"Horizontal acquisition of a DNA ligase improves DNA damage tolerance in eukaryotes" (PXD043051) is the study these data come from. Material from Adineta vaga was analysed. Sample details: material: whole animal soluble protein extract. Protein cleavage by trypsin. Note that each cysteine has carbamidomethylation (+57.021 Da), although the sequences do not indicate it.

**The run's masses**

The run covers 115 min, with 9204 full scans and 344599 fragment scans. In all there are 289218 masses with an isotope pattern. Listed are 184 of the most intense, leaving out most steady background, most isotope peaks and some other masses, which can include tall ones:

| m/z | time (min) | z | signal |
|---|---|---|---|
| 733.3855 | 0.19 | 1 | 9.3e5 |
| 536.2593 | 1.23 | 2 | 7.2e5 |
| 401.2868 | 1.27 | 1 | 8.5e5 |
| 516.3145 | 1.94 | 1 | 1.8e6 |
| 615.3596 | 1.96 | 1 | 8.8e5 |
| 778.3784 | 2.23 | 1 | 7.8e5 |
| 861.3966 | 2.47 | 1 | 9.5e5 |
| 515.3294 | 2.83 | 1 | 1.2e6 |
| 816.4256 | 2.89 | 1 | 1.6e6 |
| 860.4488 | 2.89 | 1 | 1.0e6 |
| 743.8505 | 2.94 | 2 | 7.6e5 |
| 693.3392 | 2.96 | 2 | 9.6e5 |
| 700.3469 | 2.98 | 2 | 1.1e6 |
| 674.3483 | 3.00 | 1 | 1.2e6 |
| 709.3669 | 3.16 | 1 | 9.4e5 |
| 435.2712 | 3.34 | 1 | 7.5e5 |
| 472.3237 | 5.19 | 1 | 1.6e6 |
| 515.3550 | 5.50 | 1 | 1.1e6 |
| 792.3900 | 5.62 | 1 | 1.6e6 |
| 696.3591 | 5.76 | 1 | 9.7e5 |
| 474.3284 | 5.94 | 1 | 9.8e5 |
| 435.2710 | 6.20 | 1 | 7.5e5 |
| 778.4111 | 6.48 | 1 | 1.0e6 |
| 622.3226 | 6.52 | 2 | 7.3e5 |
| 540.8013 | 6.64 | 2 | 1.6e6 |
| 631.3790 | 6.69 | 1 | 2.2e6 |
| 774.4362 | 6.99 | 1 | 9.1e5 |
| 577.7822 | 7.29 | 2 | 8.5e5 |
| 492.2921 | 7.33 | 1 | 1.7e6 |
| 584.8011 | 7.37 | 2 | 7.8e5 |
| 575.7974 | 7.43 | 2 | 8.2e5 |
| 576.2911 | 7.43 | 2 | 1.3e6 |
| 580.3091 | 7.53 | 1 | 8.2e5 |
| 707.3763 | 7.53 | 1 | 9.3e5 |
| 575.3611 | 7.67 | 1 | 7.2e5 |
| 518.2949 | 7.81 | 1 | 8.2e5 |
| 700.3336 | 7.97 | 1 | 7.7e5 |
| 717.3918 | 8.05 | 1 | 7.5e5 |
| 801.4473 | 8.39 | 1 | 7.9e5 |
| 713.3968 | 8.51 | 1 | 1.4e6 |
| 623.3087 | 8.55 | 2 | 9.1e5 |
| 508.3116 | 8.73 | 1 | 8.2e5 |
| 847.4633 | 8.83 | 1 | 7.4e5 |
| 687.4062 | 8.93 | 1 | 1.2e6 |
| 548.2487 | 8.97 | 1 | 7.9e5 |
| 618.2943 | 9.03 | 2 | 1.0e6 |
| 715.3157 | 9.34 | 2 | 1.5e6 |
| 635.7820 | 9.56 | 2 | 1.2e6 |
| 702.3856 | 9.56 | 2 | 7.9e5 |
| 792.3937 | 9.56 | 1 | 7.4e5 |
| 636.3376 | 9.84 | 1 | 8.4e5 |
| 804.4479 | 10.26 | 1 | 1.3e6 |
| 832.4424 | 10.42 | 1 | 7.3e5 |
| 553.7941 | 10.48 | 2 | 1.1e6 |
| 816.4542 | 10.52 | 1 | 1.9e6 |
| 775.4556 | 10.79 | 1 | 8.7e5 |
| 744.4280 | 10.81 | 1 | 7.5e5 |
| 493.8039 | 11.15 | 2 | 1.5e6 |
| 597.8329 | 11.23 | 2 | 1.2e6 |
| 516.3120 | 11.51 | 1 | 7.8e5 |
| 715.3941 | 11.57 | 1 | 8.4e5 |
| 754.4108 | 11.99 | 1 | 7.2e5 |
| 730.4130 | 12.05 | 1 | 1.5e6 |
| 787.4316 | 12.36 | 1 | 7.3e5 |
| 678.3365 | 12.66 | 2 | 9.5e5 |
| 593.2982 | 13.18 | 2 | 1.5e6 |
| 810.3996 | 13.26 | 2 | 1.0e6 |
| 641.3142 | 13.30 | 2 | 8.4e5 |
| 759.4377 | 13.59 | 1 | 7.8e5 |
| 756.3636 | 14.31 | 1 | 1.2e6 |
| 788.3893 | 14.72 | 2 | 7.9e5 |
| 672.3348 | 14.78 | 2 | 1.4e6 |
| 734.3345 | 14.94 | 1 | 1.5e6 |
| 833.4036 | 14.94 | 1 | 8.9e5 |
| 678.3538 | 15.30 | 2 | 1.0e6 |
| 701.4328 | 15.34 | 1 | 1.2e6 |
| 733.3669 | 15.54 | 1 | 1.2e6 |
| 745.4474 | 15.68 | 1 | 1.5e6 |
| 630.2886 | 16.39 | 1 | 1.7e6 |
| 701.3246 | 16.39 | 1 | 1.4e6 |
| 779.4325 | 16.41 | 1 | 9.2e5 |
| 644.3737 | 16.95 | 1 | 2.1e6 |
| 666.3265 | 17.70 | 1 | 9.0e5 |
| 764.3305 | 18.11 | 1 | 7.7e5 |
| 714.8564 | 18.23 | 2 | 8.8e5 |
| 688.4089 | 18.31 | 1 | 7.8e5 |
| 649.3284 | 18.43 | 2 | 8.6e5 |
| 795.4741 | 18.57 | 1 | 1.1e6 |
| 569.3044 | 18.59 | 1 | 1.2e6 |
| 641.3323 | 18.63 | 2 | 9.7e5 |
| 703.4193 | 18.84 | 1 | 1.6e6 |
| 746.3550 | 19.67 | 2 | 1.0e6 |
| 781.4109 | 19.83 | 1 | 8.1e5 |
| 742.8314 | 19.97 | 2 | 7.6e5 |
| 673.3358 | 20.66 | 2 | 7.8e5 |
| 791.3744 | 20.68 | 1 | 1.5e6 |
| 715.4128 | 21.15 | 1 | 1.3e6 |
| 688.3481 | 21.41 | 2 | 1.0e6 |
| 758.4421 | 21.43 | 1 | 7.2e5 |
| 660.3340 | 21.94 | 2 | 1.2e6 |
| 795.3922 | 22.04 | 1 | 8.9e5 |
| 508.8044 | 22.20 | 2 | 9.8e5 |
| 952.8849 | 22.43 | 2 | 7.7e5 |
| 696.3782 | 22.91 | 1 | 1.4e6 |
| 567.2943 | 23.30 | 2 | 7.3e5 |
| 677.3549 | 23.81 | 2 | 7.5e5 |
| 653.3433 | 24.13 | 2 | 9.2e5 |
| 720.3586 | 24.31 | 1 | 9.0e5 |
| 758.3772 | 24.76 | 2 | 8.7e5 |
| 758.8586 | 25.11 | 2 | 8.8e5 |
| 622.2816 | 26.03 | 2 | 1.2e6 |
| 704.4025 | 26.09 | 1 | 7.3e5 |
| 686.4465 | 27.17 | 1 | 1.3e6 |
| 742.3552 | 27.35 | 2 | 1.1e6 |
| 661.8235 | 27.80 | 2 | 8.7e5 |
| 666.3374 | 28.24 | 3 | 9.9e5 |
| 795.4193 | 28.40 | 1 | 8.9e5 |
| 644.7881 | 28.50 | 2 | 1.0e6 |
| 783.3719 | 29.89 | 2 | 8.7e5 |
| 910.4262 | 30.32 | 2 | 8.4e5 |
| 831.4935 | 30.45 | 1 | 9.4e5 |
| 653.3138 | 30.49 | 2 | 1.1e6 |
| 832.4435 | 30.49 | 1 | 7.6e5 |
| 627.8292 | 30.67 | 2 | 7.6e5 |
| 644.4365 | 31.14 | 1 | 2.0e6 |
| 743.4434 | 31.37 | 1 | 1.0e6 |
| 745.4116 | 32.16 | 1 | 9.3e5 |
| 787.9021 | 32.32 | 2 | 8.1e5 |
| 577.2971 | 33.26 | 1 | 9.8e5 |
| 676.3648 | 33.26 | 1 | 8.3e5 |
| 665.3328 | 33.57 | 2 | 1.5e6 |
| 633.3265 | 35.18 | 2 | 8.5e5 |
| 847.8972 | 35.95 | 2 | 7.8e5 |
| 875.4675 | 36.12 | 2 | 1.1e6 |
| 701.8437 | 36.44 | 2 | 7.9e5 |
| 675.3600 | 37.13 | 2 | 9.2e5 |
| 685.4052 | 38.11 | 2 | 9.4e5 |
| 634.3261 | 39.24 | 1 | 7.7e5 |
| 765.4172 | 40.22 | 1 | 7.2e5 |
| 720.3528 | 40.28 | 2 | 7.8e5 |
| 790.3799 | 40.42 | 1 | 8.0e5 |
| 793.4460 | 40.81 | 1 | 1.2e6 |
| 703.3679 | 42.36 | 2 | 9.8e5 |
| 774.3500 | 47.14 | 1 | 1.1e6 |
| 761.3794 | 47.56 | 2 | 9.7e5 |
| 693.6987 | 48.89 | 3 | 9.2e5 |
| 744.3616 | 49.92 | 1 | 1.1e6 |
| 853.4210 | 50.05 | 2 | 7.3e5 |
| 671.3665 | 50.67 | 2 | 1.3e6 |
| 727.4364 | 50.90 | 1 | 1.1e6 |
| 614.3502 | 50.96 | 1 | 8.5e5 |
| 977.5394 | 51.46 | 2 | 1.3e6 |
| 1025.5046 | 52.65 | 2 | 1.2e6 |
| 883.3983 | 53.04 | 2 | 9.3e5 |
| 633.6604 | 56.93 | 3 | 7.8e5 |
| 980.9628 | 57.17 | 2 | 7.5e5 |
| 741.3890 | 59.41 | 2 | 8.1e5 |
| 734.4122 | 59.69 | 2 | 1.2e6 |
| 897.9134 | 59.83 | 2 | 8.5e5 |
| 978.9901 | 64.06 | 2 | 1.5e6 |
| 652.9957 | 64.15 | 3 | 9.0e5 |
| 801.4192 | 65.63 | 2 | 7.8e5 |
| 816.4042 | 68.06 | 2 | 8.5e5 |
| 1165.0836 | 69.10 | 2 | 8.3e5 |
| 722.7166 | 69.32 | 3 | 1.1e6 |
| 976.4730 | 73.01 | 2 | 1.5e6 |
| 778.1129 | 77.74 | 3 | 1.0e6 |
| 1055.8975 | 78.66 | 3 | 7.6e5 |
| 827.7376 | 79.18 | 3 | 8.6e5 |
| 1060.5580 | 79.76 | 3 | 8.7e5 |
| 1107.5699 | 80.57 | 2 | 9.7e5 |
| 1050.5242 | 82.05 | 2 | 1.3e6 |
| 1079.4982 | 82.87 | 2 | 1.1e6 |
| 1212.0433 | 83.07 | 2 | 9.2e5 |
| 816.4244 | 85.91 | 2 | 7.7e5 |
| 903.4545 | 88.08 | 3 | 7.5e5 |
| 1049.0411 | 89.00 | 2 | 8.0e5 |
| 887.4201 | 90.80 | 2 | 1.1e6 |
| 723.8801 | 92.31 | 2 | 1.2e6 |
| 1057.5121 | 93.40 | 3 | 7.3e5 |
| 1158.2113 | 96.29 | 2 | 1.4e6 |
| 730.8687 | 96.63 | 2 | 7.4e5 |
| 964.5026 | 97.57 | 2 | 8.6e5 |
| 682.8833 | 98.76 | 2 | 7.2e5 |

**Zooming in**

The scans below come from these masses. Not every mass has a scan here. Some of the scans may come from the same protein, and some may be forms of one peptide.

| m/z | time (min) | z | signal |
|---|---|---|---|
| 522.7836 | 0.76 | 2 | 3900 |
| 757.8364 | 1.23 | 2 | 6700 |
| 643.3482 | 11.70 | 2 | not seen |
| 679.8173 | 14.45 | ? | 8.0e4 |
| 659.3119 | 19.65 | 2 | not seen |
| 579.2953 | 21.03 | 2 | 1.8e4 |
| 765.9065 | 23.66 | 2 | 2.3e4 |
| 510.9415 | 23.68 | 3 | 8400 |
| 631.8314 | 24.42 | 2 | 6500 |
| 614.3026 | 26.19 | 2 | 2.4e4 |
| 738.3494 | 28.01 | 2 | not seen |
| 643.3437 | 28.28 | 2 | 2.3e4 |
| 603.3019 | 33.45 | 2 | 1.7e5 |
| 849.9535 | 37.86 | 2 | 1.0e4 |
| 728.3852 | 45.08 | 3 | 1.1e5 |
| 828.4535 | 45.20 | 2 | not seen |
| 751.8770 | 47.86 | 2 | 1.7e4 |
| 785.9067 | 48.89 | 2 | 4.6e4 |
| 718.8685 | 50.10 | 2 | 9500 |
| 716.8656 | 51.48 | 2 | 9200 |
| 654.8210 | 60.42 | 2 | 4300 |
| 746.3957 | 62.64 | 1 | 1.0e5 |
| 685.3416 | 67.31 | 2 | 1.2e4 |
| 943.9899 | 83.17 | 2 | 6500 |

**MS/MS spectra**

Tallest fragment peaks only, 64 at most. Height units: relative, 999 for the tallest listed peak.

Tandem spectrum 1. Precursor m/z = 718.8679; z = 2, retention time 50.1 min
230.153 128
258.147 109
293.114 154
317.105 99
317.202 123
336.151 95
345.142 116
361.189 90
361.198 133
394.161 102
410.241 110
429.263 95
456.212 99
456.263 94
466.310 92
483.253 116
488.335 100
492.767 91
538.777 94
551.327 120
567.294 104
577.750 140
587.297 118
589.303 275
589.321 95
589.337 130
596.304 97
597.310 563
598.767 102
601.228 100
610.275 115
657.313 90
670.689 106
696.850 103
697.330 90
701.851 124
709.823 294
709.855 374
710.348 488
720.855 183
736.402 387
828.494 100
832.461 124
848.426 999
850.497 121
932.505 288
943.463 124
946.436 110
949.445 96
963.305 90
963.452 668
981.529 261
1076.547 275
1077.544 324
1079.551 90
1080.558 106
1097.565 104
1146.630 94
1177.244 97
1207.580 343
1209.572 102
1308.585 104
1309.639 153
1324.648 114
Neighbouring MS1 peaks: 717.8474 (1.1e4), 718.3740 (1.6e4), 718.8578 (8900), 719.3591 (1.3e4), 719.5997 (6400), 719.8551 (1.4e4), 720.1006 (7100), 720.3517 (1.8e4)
Candidate: KTMLDQMTALER
Certainty: confident
Protein: Rootletin-like protein (EDS130_LOCUS27565, A0A814ZHU5, Adineta ricciae)
Assignments:
- b2, 230.153
- b3, 361.189
- b4-H2O, 456.263
- y9^2, 538.777
- b10^2, 567.294
- b5, 589.303
- y5, 589.337
- prec-H2O^2, 709.855
- prec-NH3^2, 710.348
- y7, 848.426
- y8-NH3, 946.436
- b8, 949.445
- y8, 963.452
- y9, 1076.547
- y9 M+1, 1077.544
- y10, 1207.580

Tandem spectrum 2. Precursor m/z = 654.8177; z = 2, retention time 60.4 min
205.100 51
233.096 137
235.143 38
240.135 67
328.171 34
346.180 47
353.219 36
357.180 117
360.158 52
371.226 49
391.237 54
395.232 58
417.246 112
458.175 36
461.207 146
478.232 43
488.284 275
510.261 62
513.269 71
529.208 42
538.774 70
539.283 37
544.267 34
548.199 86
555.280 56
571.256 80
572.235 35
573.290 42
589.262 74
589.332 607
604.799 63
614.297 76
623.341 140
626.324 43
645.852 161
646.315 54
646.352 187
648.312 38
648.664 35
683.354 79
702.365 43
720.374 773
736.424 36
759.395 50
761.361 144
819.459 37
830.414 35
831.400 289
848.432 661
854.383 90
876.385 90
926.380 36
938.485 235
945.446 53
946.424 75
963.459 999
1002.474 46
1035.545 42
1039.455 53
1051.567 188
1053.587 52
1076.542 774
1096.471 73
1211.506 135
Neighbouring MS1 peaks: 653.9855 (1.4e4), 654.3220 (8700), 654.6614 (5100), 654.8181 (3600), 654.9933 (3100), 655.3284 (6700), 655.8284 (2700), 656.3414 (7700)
Compared with scan 1, this peptide measures about 128.10 Da lighter. Recurring here: that scan's y5, y7, y8, y9 and y9^2. Moved by the same mass: scan 1's b3 to 233.096 (b2 here), b5 to 461.207 (b4 here).
Candidate: TMLDQMTALER
Certainty: confident
Protein: Rootletin-like protein (EDS130_LOCUS27565, A0A814ZHU5, Adineta ricciae)
Assignments:
- a2, 205.100
- b2, 233.096
- b3-H2O, 328.171
- b3, 346.180
- internal-LDQ, 357.180
- internal-MLD, 360.158
- y3, 417.246
- b4, 461.207
- y4, 488.284
- y9^2, 538.774
- b5-H2O, 571.256
- b5-NH3, 572.235
- b5, 589.262
- y5, 589.332
- y6-H2O, 702.365
- y6, 720.374
- y7-H2O, 830.414
- y7-NH3, 831.400
- y7, 848.432
- y8-H2O, 945.446
- y8-NH3, 946.424
- y8, 963.459
- y9, 1076.542

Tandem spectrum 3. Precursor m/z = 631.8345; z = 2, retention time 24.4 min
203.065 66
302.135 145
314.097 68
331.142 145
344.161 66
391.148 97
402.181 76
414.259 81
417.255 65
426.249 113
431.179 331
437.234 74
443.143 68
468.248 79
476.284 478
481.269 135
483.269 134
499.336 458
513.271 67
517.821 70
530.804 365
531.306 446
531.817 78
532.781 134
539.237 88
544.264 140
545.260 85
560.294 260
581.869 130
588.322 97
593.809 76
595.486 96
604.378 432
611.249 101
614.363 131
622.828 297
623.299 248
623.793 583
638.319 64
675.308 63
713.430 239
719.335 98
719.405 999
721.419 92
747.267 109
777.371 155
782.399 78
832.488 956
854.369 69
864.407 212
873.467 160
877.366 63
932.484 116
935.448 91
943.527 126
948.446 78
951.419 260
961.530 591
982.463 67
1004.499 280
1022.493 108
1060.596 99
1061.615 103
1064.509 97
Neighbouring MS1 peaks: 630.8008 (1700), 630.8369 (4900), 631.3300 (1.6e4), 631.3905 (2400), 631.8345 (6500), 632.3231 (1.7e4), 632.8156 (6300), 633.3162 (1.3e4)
Candidate: SDVELDKSTLR
Certainty: confident
Protein: Rootletin-like protein (EDS130_LOCUS27565, A0A814ZHU5, Adineta ricciae)
Assignments:
- b2, 203.065
- b3, 302.135
- b4, 431.179
- y4, 476.284
- y8^2, 481.269
- y9^2, 530.804
- y9^2 M+1, 531.306
- b5, 544.264
- y10^2, 588.322
- y5, 604.378
- prec-H2O^2, 622.828
- y6, 719.405
- y7, 832.488
- y8-H2O, 943.527
- y8, 961.530
- y9, 1060.596

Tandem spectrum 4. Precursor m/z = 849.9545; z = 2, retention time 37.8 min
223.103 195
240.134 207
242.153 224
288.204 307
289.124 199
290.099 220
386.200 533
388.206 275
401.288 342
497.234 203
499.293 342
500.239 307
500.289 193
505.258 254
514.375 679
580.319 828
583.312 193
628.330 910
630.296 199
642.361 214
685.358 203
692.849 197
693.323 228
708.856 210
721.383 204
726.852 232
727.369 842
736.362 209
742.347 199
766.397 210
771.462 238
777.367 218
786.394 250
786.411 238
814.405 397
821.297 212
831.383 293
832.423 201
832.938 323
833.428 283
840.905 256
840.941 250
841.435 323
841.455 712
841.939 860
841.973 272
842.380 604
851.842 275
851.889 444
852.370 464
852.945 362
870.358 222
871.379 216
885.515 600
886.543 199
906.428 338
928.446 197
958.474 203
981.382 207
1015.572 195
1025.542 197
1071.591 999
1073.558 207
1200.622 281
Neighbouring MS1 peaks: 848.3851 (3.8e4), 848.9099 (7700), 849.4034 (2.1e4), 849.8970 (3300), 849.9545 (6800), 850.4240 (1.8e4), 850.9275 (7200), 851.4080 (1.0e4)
Candidate: KEQLEGENQELLLR
Certainty: confident
Protein: Rootletin-like protein (EDS130_LOCUS27565, A0A814ZHU5, Adineta ricciae)
Assignments:
- b2-H2O, 240.134
- y2, 288.204
- b3, 386.200
- y3, 401.288
- b4, 499.293
- internal-EQLE, 500.239
- y4, 514.375
- b5, 628.330
- b6, 685.358
- y12^2, 721.383
- y6, 771.462
- b7, 814.405
- prec-H2O^2, 840.941
- prec-NH3^2, 841.435
- y7, 885.515
- b8, 928.446
- y9, 1071.591
- y10, 1200.622

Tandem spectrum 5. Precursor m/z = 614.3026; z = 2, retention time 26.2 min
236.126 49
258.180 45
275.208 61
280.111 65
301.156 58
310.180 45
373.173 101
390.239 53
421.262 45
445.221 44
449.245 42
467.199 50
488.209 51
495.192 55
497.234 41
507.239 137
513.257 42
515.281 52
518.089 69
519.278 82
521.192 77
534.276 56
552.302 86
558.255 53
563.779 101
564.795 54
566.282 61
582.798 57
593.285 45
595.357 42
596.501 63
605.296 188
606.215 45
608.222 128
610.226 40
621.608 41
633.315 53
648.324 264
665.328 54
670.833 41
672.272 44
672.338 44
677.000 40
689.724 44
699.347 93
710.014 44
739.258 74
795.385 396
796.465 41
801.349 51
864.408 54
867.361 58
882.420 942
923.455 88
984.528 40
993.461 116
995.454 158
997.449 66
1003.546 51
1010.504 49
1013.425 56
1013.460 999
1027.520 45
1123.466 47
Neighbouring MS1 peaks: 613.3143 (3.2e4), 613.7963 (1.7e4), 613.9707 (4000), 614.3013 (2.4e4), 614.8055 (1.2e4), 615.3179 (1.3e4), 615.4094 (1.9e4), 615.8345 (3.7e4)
Candidate: TLMSFEEDKK
Certainty: confident
Protein: Rootletin-like protein (EDS130_LOCUS27565, A0A814ZHU5, Adineta ricciae)
Assignments:
- y2-NH3, 258.180
- y2, 275.208
- internal-EDK, 373.173
- y3, 390.239
- internal-MSFE, 495.192
- y8^2, 507.239
- y4, 519.278
- internal-FEED, 521.192
- y9^2, 563.779
- prec-H2O^2, 605.296
- y5, 648.324
- y6, 795.385
- y7-H2O, 864.408
- y7, 882.420
- y8-H2O, 995.454
- y8, 1013.460

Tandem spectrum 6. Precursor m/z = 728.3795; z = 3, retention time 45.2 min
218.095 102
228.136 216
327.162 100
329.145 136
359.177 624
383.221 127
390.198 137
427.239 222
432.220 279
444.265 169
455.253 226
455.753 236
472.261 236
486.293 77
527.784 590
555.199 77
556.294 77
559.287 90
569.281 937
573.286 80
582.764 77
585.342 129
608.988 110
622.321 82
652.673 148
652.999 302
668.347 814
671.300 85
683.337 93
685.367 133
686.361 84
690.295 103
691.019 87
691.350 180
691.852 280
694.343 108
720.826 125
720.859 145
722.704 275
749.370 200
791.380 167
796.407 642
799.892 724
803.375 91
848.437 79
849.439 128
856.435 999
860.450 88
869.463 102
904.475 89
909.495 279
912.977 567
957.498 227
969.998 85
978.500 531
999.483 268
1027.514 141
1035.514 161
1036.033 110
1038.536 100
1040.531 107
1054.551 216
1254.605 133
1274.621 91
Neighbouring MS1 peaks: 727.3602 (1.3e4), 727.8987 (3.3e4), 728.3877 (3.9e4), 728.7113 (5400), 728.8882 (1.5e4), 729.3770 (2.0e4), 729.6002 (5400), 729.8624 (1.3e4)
Candidate: LNMILTDKDTEIQVHQER
Certainty: confident
Protein: Rootletin-like protein (EDS130_LOCUS27565, A0A814ZHU5, Adineta ricciae)
Assignments:
- b2, 228.136
- b3, 359.177
- y6-NH3^2, 390.198
- y3, 432.220
- a4, 444.265
- y7^2, 455.253
- y7^2 M+1, 455.753
- b4, 472.261
- y4, 569.281
- b5, 585.342
- y15^3, 608.988
- y5, 668.347
- y11-NH3^2, 683.337
- b12-H2O^2, 685.367
- y11^2, 691.852
- prec-NH3^3, 722.704
- y12^2, 749.370
- y13-NH3^2, 791.380
- y6, 796.407
- y13^2, 799.892
- y14^2, 856.435
- y15-NH3^2, 904.475
- y7, 909.495
- y15^2, 912.977
- y16-NH3^2, 969.998
- y16^2, 978.500
- b9-NH3, 1027.514
- y17^2, 1035.514
- y8, 1038.536
- y10, 1254.605
- b11, 1274.621

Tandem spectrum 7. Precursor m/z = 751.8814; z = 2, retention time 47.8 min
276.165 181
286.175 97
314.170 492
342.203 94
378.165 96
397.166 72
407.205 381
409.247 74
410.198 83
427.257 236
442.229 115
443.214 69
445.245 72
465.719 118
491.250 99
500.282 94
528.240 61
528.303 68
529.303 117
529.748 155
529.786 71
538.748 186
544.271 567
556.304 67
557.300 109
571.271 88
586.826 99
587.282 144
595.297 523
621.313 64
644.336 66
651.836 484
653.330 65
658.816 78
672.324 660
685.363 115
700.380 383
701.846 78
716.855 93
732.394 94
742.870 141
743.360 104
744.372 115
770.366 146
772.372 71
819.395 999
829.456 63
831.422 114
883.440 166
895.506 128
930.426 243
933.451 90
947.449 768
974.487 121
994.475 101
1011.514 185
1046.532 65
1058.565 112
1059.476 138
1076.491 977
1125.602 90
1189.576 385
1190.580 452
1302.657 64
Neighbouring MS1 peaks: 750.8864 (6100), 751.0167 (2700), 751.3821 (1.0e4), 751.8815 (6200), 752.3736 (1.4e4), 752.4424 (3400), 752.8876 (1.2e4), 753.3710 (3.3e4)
Candidate: AEIIEQFQHMTR
Certainty: confident
Protein: Rootletin-like protein (EDS130_LOCUS27565, A0A814ZHU5, Adineta ricciae)
Assignments:
- y2, 276.165
- a3, 286.175
- b3, 314.170
- internal-QHM, 397.166
- y3, 407.205
- b4-H2O, 409.247
- y6^2, 410.198
- b4, 427.257
- y7-NH3^2, 465.719
- a5, 528.303
- y8-H2O^2, 529.748
- y8^2, 538.748
- y4, 544.271
- b5, 556.304
- y9^2, 595.297
- y10^2, 651.836
- y5, 672.324
- prec-H2O^2, 742.870
- prec-NH3^2, 743.360
- y6, 819.395
- b7, 831.422
- y7-NH3, 930.426
- y7, 947.449
- y8-NH3, 1059.476
- y8, 1076.491
- y9, 1189.576
- y9 M+1, 1190.580
- y10, 1302.657

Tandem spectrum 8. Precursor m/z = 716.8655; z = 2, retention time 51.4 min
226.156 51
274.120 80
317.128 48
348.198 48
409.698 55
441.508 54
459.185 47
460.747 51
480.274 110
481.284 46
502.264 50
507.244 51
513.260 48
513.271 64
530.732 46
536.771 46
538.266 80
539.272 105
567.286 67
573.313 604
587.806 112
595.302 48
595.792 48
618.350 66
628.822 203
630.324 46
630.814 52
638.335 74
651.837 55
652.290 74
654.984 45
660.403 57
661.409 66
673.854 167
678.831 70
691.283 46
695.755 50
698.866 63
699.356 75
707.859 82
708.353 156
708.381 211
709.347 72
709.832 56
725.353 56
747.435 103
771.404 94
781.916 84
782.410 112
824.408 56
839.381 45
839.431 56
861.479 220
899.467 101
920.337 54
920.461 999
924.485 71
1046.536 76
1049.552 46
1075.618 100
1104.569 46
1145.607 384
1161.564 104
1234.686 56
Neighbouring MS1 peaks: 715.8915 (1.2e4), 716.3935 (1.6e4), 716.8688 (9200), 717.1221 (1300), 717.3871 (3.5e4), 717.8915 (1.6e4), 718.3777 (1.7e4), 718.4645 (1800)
Candidate: DNQTLNSTISALR
Certainty: leaning
Protein: Rootletin-like protein (EDS130_LOCUS27565, A0A814ZHU5, Adineta ricciae), if the peptide is right
Assignments:
- b4, 459.185
- y6, 660.403
- prec-NH3^2, 708.353
- y7, 747.435
- y8, 861.479
- y10, 1075.618

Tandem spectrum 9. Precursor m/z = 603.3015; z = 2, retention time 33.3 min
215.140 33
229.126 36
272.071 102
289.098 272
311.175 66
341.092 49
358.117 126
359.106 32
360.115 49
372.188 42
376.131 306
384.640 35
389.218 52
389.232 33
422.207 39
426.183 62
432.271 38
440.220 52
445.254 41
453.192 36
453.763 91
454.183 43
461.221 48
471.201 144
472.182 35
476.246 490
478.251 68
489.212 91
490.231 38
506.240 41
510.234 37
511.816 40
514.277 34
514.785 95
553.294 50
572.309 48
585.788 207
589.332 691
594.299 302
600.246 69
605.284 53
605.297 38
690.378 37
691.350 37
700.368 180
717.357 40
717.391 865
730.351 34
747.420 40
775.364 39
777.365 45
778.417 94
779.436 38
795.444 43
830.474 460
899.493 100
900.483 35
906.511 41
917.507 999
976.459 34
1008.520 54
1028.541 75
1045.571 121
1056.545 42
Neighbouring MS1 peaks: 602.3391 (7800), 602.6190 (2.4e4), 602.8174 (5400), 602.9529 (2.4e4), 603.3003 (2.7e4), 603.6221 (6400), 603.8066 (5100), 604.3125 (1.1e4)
Candidate: CQSLQLSVDR
Certainty: confident
Protein: Rootletin-like protein (EDS130_LOCUS27565, A0A814ZHU5, Adineta ricciae)
Assignments:
- b2-NH3, 272.071
- b2, 289.098
- b3-H2O, 358.117
- b3-NH3, 359.106
- y3-NH3, 372.188
- b3, 376.131
- y3, 389.218
- a4, 461.221
- b4-H2O, 471.201
- b4-NH3, 472.182
- y4, 476.246
- b4, 489.212
- y9-H2O^2, 514.277
- y5-NH3, 572.309
- y5, 589.332
- prec-H2O^2, 594.299
- b5-NH3, 600.246
- y6-NH3, 700.368
- y6, 717.391
- b6, 730.351
- y7, 830.474
- y8-H2O, 899.493
- y8-NH3, 900.483
- y8, 917.507
- y9-NH3, 1028.541
- y9, 1045.571

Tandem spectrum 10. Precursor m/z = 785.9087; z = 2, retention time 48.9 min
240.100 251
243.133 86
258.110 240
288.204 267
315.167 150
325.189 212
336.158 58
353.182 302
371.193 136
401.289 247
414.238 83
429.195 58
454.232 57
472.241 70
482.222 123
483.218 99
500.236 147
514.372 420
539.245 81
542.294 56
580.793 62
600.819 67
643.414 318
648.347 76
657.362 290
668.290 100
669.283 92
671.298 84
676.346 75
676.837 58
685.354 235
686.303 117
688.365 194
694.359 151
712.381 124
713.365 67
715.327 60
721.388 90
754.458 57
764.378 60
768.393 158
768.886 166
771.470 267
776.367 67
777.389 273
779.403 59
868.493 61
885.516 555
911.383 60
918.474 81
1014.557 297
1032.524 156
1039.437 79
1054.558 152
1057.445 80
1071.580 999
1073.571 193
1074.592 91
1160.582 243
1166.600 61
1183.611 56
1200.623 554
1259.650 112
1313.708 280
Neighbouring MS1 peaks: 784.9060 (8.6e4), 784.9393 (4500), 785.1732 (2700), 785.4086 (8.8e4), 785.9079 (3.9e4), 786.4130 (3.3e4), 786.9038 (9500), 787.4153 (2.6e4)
Against scan 4, the neutral mass is about 128.09 Da lighter. The peaks in common include scan 4's y2, y3, y4, y6, y7, y9, y10 and y12^2. Moved by the same mass: scan 4's b3 to 258.110 (b2 here), b4 to 371.193 (b3 here), b5 to 500.236 (b4 here), b7 to 686.303 (b6 here).
Candidate: EQLEGENQELLLR
Certainty: confident
Protein: Rootletin-like protein (EDS130_LOCUS27565, A0A814ZHU5, Adineta ricciae)
Assignments:
- b2-H2O, 240.100
- internal-LE, 243.133
- b2, 258.110
- y2, 288.204
- b3-H2O, 353.182
- b3, 371.193
- y3, 401.289
- internal-LEGE, 429.195
- a4, 472.241
- b4-H2O, 482.222
- b4, 500.236
- y4, 514.372
- b5-H2O, 539.245
- y10^2, 600.819
- y5, 643.414
- y11-H2O^2, 648.347
- y11^2, 657.362
- b6-H2O, 668.290
- b6, 686.303
- y12-H2O^2, 712.381
- y12^2, 721.388
- y6, 771.470
- prec-NH3^2, 777.389
- y7-NH3, 868.493
- y7, 885.516
- b8-NH3, 911.383
- y8, 1014.557
- b9-H2O, 1039.437
- y9-NH3, 1054.558
- b9, 1057.445
- y9, 1071.580
- y10, 1200.623
- y11, 1313.708

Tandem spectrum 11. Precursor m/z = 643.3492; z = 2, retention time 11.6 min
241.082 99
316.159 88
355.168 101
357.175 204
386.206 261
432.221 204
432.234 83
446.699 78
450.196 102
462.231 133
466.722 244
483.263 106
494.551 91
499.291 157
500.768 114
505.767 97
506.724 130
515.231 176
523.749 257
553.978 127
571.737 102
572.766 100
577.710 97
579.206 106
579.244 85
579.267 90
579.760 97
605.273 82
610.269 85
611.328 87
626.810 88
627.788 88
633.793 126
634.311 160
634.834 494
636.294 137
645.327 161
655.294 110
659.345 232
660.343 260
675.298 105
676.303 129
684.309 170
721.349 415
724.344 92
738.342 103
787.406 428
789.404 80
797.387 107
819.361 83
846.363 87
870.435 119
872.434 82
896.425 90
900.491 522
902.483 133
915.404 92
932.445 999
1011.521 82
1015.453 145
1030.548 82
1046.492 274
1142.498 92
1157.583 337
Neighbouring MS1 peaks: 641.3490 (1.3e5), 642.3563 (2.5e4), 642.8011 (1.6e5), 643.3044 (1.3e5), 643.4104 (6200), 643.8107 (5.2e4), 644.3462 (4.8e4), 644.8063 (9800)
Candidate: KEQLQNEIQR
Certainty: confident
Protein: Rootletin-like protein (EDS130_LOCUS27565, A0A814ZHU5, Adineta ricciae)
Assignments:
- internal-NEI, 357.175
- b3, 386.206
- b8-H2O^2, 483.263
- b4, 499.291
- y8-H2O^2, 505.767
- prec-NH3^2, 634.834
- y5, 659.345
- y6, 787.406
- b7, 870.435
- y7, 900.491
- y8-NH3, 1011.521
- y9, 1157.583
Probably co-isolated: AAESELHDAADR (2+), giving y4 432.221, y6 684.309, b7 738.342, y7 797.387

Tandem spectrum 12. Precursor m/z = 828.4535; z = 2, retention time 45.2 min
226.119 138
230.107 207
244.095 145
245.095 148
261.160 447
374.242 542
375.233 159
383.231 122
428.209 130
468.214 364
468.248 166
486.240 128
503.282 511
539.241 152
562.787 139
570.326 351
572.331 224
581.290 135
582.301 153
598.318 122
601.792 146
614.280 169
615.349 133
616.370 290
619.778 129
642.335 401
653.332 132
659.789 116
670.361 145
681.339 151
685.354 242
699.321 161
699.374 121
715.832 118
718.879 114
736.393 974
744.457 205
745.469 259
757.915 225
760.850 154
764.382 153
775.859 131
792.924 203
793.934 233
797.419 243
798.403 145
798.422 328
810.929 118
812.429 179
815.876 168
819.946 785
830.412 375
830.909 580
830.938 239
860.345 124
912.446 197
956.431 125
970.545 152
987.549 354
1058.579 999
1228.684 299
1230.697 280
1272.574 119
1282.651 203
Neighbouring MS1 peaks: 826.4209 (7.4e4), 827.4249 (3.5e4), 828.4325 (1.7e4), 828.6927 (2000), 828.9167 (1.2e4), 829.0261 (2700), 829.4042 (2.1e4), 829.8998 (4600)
Candidate: ALNEGLAQDKIELNK
Certainty: confident
Protein: Rootletin-like protein (EDS130_LOCUS27565, A0A814ZHU5, Adineta ricciae)
Assignments:
- y2, 261.160
- y3, 374.242
- b4, 428.209
- b5-NH3, 468.214
- y4, 503.282
- a6, 570.326
- b6-NH3, 581.290
- b6, 598.318
- y5, 616.370
- y12-H2O^2, 670.361
- y13^2, 736.393
- y6, 744.457
- y14^2, 792.924
- b8, 797.419
- prec-NH3^2, 819.946
- b9, 912.446
- y8, 987.549
- y9, 1058.579
- y11, 1228.684
- b12, 1282.651

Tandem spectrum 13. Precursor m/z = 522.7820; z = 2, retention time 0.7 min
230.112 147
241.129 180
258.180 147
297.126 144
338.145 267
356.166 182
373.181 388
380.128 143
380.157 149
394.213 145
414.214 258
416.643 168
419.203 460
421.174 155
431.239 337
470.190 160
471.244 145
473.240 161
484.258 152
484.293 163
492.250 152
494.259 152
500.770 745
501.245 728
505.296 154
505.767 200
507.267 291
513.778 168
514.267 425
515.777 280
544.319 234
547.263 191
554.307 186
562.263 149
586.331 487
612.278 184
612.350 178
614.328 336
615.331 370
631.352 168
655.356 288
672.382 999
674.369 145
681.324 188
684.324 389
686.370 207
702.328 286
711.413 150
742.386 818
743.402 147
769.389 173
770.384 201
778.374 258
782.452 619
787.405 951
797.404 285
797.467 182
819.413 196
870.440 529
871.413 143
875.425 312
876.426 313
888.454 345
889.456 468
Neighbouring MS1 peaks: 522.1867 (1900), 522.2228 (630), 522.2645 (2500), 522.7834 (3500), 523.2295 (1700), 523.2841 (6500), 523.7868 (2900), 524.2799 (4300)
Candidate: TRDQLQQR
Certainty: fairly confident
Protein: Rootletin-like protein (EDS130_LOCUS27565, A0A814ZHU5, Adineta ricciae)
Assignments:
- b2-NH3, 241.129
- b3, 373.181
- y6^2, 394.213
- y3-NH3, 414.214
- y3, 431.239
- b4, 501.245
- prec-H2O^2, 513.778
- prec-NH3^2, 514.267
- y4, 544.319
- a5, 586.331
- b5, 614.328
- y5-NH3, 655.356
- y5, 672.382
- b6, 742.386
- y6-H2O, 769.389
- y6-NH3, 770.384
- y6, 787.405
- b7, 870.440

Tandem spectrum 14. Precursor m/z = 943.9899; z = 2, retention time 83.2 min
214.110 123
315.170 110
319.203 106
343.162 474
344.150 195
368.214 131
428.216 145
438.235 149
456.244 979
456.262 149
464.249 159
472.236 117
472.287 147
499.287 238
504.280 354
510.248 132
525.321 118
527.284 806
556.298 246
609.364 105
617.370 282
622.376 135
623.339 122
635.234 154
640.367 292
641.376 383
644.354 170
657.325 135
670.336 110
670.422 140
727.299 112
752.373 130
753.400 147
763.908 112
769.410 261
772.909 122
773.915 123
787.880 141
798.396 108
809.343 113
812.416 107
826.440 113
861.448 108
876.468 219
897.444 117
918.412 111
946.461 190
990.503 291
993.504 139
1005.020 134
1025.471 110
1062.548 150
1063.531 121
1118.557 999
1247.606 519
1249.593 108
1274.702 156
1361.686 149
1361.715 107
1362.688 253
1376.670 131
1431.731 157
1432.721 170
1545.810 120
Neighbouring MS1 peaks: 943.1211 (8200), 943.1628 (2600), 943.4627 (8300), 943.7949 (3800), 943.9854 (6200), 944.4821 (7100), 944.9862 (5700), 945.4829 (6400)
Candidate: NVELALEGANQMISELR
Certainty: confident
Protein: Rootletin-like protein (EDS130_LOCUS27565, A0A814ZHU5, Adineta ricciae)
Assignments:
- a3, 315.170
- b3, 343.162
- b4-H2O, 438.235
- b4, 456.244
- a5, 499.287
- y4, 504.280
- b5, 527.284
- y5, 617.370
- b6-NH3, 623.339
- b6, 640.367
- y14-H2O^2, 763.908
- b7, 769.410
- y14^2, 772.909
- b8, 826.440
- y7, 876.468
- y8, 990.503
- b10-H2O, 993.504
- y10, 1118.557
- y11, 1247.606
- y13, 1431.731

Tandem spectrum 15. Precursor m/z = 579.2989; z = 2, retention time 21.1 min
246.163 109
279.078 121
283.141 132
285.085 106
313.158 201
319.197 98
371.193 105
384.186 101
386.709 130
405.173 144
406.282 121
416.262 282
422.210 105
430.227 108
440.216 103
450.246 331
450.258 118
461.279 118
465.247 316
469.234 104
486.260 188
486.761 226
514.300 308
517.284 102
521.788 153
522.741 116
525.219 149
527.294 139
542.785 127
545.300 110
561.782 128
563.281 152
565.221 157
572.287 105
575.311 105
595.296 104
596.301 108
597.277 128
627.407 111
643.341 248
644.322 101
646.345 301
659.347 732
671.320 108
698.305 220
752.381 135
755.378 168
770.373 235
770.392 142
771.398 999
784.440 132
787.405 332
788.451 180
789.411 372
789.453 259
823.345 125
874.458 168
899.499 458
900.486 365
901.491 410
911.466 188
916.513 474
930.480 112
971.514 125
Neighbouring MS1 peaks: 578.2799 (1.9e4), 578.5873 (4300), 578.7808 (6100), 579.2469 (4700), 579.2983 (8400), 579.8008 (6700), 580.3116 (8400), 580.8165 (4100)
Relative to scan 11, the neutral mass is about 128.10 Da lighter. Recurring here: that scan's y5, y6 and y7. Shifted by that mass: scan 11's b4 to 371.193 (b3 here).
Candidate: EQLQNEIQR
Certainty: fairly confident
Protein: Rootletin-like protein (EDS130_LOCUS27565, A0A814ZHU5, Adineta ricciae)
Assignments:
- b3, 371.193
- y3, 416.262
- y4-H2O, 527.294
- y4, 545.300
- y5, 659.347
- y6-NH3, 770.373
- y6, 787.405
- y7, 900.486
- y7 M+1, 901.491

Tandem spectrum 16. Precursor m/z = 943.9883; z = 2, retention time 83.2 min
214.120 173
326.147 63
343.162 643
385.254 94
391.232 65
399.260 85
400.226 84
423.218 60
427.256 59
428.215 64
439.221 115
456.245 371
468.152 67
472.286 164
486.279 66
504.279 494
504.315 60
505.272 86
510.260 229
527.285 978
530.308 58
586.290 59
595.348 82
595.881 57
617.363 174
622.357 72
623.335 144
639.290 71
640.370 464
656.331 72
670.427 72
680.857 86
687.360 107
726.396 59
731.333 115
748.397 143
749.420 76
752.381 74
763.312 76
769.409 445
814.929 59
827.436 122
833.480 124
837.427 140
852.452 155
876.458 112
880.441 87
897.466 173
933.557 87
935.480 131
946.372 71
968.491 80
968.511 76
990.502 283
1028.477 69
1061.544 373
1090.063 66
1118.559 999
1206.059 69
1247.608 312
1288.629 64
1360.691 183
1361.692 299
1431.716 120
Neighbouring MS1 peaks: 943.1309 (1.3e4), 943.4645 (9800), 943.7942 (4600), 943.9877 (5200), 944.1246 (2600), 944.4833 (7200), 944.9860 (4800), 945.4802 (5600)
The same precursor as scan 14 and at about the same time. Shared peaks include that scan's b7, y4, y5, y7, y8, y10, y11 and y13.
Candidate: NVELALEGANQMISELR
Certainty: confident
Protein: Rootletin-like protein (EDS130_LOCUS27565, A0A814ZHU5, Adineta ricciae)
Assignments:
- b2, 214.120
- b3, 343.162
- y3-NH3, 400.226
- internal-ELAL, 427.256
- b4-NH3, 439.221
- b4, 456.245
- y4, 504.279
- b5-NH3, 510.260
- b5, 527.285
- y5, 617.363
- b6-H2O, 622.357
- b6-NH3, 623.335
- b6, 640.370
- y12^2, 680.857
- y6, 748.397
- b7-NH3, 752.381
- b7, 769.409
- y15^2, 837.427
- y7, 876.458
- b9-NH3, 880.441
- b9, 897.466
- prec-NH3^2, 935.480
- y8, 990.502
- y9, 1061.544
- y10, 1118.559
- y11, 1247.608
- y12, 1360.691
- y12 M+1, 1361.692
- y13, 1431.716

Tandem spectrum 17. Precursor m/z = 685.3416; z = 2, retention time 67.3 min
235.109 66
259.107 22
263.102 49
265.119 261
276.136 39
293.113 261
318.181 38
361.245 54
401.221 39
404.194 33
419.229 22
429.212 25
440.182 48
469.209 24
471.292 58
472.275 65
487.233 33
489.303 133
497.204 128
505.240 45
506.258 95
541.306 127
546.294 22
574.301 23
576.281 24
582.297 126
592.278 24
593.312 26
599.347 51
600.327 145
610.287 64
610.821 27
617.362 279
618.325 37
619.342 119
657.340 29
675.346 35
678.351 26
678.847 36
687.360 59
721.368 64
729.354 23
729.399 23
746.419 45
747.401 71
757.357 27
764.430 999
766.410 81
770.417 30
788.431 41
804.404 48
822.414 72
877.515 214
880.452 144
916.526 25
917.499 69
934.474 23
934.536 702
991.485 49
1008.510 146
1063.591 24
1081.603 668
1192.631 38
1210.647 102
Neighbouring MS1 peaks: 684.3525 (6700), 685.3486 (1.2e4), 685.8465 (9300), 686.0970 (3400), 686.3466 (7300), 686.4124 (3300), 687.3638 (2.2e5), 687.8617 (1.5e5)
Candidate: DFVQNFITTER
Certainty: fairly confident
Protein: Rootletin-like protein (EDS130_LOCUS27565, A0A814ZHU5, Adineta ricciae)
Assignments:
- a2, 235.109
- b2, 263.102
- y4, 506.258
- y5, 619.342
- y6, 766.410
- y7, 880.452
- y8-NH3, 991.485
- y8, 1008.510

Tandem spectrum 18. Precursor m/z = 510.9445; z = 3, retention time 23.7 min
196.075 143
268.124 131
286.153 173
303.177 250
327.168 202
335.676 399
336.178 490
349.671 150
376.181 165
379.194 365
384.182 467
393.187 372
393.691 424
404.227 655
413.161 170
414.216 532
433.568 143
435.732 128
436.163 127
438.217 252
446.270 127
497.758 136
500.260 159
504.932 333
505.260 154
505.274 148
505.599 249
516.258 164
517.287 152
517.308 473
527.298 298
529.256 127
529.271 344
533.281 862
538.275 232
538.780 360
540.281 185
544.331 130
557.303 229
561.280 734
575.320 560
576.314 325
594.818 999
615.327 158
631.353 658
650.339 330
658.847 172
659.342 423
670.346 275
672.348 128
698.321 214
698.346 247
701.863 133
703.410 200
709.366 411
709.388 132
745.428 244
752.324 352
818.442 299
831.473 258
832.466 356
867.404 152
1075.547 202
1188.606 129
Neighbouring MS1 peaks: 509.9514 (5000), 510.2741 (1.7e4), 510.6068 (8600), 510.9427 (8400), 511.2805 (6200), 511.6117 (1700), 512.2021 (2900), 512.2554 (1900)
Candidate: LTQLEQDKESAIR
Certainty: confident
Protein: Rootletin-like protein (EDS130_LOCUS27565, A0A814ZHU5, Adineta ricciae)
Assignments:
- y4, 446.270
- prec-H2O^3, 504.932
- prec-NH3^3, 505.260
- prec-NH3^3 M+1, 505.599
- y9-H2O^2, 529.271
- y9^2, 538.275
- y5-H2O, 557.303
- y5, 575.320
- y10^2, 594.818
- y11-NH3^2, 650.339
- y11^2, 658.847
- b12-NH3^2, 670.346
- y6, 703.410
- y12^2, 709.366
- y7, 818.442
- y9, 1075.547
- y10, 1188.606

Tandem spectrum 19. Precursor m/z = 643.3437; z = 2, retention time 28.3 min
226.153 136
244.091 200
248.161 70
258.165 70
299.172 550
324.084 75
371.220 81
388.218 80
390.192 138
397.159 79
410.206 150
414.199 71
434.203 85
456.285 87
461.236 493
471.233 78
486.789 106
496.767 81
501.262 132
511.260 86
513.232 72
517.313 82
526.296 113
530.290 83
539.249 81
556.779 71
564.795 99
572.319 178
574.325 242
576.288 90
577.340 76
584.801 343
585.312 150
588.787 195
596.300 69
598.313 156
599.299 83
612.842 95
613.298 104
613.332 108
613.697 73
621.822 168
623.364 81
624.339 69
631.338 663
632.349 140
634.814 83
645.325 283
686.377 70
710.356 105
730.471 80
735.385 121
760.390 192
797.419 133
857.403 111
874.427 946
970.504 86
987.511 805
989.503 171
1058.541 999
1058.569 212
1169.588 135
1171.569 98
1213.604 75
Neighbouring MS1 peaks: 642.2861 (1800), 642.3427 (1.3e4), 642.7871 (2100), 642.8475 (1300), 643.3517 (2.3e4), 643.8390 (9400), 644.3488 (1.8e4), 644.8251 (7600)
Candidate: VQALNEGLAQDK
Certainty: confident
Protein: Rootletin-like protein (EDS130_LOCUS27565, A0A814ZHU5, Adineta ricciae)
Assignments:
- internal-NE, 244.091
- b3, 299.172
- y3, 390.192
- internal-LNEG, 414.199
- y4, 461.236
- b5, 526.296
- y5, 574.325
- y11-H2O^2, 584.801
- y6-H2O, 613.332
- y6, 631.338
- y7, 760.390
- y8-NH3, 857.403
- y8, 874.427
- y9, 987.511
- y10, 1058.541
- y11-NH3, 1169.588

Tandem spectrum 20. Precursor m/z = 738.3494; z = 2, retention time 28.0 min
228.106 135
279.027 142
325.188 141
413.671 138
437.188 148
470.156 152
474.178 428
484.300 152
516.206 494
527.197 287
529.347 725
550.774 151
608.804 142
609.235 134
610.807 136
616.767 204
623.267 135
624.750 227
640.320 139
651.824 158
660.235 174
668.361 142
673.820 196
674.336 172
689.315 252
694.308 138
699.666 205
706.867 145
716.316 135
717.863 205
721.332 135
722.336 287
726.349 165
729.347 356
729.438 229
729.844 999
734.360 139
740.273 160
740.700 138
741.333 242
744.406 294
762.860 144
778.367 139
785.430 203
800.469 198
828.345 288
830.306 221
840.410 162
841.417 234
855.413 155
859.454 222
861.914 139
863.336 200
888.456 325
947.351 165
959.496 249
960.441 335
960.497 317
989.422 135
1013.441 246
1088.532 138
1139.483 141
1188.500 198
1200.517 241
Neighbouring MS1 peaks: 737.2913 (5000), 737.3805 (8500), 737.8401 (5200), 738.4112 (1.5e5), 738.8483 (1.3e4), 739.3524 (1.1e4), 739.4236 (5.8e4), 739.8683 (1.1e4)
Candidate: ERDDCAAEAAVLR
Certainty: leaning
Protein: Rootletin-like protein (EDS130_LOCUS27565, A0A814ZHU5, Adineta ricciae), if the peptide is right
Assignments:
- b8^2, 474.178
- b4, 516.206
- y5, 529.347
- y12^2, 673.820
- prec-H2O^2, 729.347
- y7, 729.438
- prec-NH3^2, 729.844
- y8, 800.469
- b8, 947.351
- y9, 960.497
- b11, 1188.500

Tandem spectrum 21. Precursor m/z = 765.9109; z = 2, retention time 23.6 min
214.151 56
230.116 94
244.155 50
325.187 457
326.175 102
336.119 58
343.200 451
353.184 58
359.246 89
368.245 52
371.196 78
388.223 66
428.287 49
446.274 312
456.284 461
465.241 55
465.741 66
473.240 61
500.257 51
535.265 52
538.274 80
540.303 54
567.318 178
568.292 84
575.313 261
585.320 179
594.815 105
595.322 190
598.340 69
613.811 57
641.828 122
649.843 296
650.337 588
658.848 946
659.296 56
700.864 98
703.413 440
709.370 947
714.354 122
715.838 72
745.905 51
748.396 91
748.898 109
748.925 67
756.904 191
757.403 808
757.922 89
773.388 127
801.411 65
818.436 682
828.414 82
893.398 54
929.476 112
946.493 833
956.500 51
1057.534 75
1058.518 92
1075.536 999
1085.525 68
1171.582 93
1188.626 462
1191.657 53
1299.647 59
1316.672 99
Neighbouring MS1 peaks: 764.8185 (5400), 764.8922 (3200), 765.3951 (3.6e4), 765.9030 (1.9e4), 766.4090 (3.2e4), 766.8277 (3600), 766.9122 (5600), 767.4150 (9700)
Same neutral mass as scan 18, at another charge and at about the same time. The peaks in common include that scan's y6, y7, y9, y9^2, y10, y10^2, y11^2 and y12^2.
Candidate: LTQLEQDKESAIR
Certainty: confident
Protein: Rootletin-like protein (EDS130_LOCUS27565, A0A814ZHU5, Adineta ricciae)
Assignments:
- internal-TQ, 230.116
- b3-H2O, 325.187
- b3-NH3, 326.175
- b3, 343.200
- internal-QLE-H2O, 353.184
- y3, 359.246
- internal-QLE, 371.196
- a4, 428.287
- y4, 446.274
- b4, 456.284
- y8-NH3^2, 465.241
- y9^2, 538.274
- b5-H2O, 567.318
- b5-NH3, 568.292
- y5, 575.313
- b5, 585.320
- y10^2, 594.815
- b11-NH3^2, 613.811
- y11-H2O^2, 649.843
- y11-NH3^2, 650.337
- y11^2, 658.848
- y12-NH3^2, 700.864
- y6, 703.413
- y12^2, 709.370
- prec-H2O^2, 756.904
- prec-NH3^2, 757.403
- y7-NH3, 801.411
- y7, 818.436
- b7, 828.414
- y8-NH3, 929.476
- y8, 946.493
- b8, 956.500
- y9-H2O, 1057.534
- y9-NH3, 1058.518
- y9, 1075.536
- y10-NH3, 1171.582
- y10, 1188.626
- y11-NH3, 1299.647
- y11, 1316.672

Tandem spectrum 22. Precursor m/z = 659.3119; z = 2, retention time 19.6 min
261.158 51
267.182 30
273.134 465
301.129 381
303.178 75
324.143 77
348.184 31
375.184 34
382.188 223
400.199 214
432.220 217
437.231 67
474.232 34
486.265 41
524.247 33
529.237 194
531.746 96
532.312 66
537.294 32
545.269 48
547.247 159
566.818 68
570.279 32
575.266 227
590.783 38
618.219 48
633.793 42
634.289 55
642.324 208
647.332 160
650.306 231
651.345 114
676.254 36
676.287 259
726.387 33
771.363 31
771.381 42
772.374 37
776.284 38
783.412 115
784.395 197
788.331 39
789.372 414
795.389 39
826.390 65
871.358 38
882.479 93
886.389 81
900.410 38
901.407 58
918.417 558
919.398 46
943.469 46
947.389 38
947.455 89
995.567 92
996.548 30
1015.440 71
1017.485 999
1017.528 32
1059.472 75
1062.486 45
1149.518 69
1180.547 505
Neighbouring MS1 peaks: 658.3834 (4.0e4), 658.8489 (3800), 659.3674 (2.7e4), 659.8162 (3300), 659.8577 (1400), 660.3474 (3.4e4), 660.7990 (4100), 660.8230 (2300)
Candidate: HYVELEDEQR
Certainty: confident
Protein: Rootletin-like protein (EDS130_LOCUS27565, A0A814ZHU5, Adineta ricciae)
Assignments:
- a2, 273.134
- b2, 301.129
- y2, 303.178
- b3-H2O, 382.188
- b3, 400.199
- y3, 432.220
- b4, 529.237
- y4, 547.247
- y9^2, 590.783
- b5, 642.324
- prec-H2O^2, 650.306
- y5, 676.287
- b6, 771.363
- y6, 789.372
- b7, 886.389
- y7-H2O, 900.410
- y7, 918.417
- b8, 1015.440
- y8, 1017.485
- y9, 1180.547
Probably co-isolated: WHLVGHLQSNK (2+), giving y2 261.158, b2 324.143, b3 437.231, y6 726.387, y7 783.412, y8 882.479, y9 995.567

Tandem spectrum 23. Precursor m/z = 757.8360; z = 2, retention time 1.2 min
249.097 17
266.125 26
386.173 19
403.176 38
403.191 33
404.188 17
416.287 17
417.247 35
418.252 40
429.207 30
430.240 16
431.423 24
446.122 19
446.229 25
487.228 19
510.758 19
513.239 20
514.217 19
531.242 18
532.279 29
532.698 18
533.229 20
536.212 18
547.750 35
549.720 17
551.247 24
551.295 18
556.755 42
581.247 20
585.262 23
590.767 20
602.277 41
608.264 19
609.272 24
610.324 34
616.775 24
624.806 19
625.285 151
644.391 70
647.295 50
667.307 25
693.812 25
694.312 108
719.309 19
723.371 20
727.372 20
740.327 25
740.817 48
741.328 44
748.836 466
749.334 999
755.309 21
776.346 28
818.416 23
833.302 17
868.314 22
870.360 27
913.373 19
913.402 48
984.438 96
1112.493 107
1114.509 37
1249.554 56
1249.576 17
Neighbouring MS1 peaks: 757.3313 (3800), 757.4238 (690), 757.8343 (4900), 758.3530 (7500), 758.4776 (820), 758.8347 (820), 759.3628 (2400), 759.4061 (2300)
Candidate: QHHQAHEDDIER
Certainty: confident
Protein: Rootletin-like protein (EDS130_LOCUS27565, A0A814ZHU5, Adineta ricciae)
Assignments:
- b2-NH3, 249.097
- b2, 266.125
- b3, 403.191
- y3, 417.247
- b4-H2O, 513.239
- b4-NH3, 514.217
- b4, 531.242
- y4, 532.279
- y9-H2O^2, 547.750
- b9^2, 549.720
- y9^2, 556.755
- b5-NH3, 585.262
- b5, 602.277
- y10-NH3^2, 616.775
- y10^2, 625.285
- y5, 647.295
- y11^2, 693.812
- prec-H2O^2, 748.836
- prec-NH3^2, 749.334
- y6, 776.346
- y7, 913.402
- y8, 984.438
- y9, 1112.493
- y10, 1249.554

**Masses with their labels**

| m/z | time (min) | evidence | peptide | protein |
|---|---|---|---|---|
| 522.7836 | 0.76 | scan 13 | TRDQLQQR | Rootletin-like protein (A0A814ZHU5) |
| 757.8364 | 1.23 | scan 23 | QHHQAHEDDIER | Rootletin-like protein (A0A814ZHU5) |
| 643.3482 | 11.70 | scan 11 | KEQLQNEIQR | Rootletin-like protein (A0A814ZHU5) |
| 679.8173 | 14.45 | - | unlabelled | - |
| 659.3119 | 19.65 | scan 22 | HYVELEDEQR | Rootletin-like protein (A0A814ZHU5) |
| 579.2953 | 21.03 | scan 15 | EQLQNEIQR | Rootletin-like protein (A0A814ZHU5) |
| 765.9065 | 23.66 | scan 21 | LTQLEQDKESAIR | Rootletin-like protein (A0A814ZHU5) |
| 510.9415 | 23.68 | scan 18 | LTQLEQDKESAIR | Rootletin-like protein (A0A814ZHU5) |
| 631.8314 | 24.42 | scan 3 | SDVELDKSTLR | Rootletin-like protein (A0A814ZHU5) |
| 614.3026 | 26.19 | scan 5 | TLMSFEEDKK | Rootletin-like protein (A0A814ZHU5) |
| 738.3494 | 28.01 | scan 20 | ERDDCAAEAAVLR (uncertain) | Rootletin-like protein (A0A814ZHU5), if the peptide is right |
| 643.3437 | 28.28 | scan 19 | VQALNEGLAQDK | Rootletin-like protein (A0A814ZHU5) |
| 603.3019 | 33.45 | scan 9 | CQSLQLSVDR | Rootletin-like protein (A0A814ZHU5) |
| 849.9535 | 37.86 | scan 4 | KEQLEGENQELLLR | Rootletin-like protein (A0A814ZHU5) |
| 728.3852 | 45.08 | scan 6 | LNMILTDKDTEIQVHQER | Rootletin-like protein (A0A814ZHU5) |
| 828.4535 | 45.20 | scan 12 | ALNEGLAQDKIELNK | Rootletin-like protein (A0A814ZHU5) |
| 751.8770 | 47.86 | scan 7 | AEIIEQFQHMTR | Rootletin-like protein (A0A814ZHU5) |
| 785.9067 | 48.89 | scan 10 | EQLEGENQELLLR | Rootletin-like protein (A0A814ZHU5) |
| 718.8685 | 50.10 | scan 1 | KTMLDQMTALER | Rootletin-like protein (A0A814ZHU5) |
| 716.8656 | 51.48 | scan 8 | DNQTLNSTISALR (uncertain) | Rootletin-like protein (A0A814ZHU5), if the peptide is right |
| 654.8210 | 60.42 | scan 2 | TMLDQMTALER | Rootletin-like protein (A0A814ZHU5) |
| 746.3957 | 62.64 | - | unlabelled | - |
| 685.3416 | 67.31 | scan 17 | DFVQNFITTER | Rootletin-like protein (A0A814ZHU5) |
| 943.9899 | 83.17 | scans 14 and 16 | NVELALEGANQMISELR | Rootletin-like protein (A0A814ZHU5) |

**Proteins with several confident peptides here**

- Scans 1, 2, 3, 4, 5, 6, 7, 9, 10, 11, 12, 13, 14, 15, 16, 17, 18, 19, 21, 22 and 23: 19 peptides of Rootletin-like protein (EDS130_LOCUS27565, A0A814ZHU5, Adineta ricciae). These scans cover residues 334-350, 367-377, 423-434, 520-543, 558-590, 944-953, 979-995, 1126-1136, 1172-1181, 1209-1220, 1281-1298 and 1313-1322 of its 1715 residues. Scans 8 and 20 may belong here too.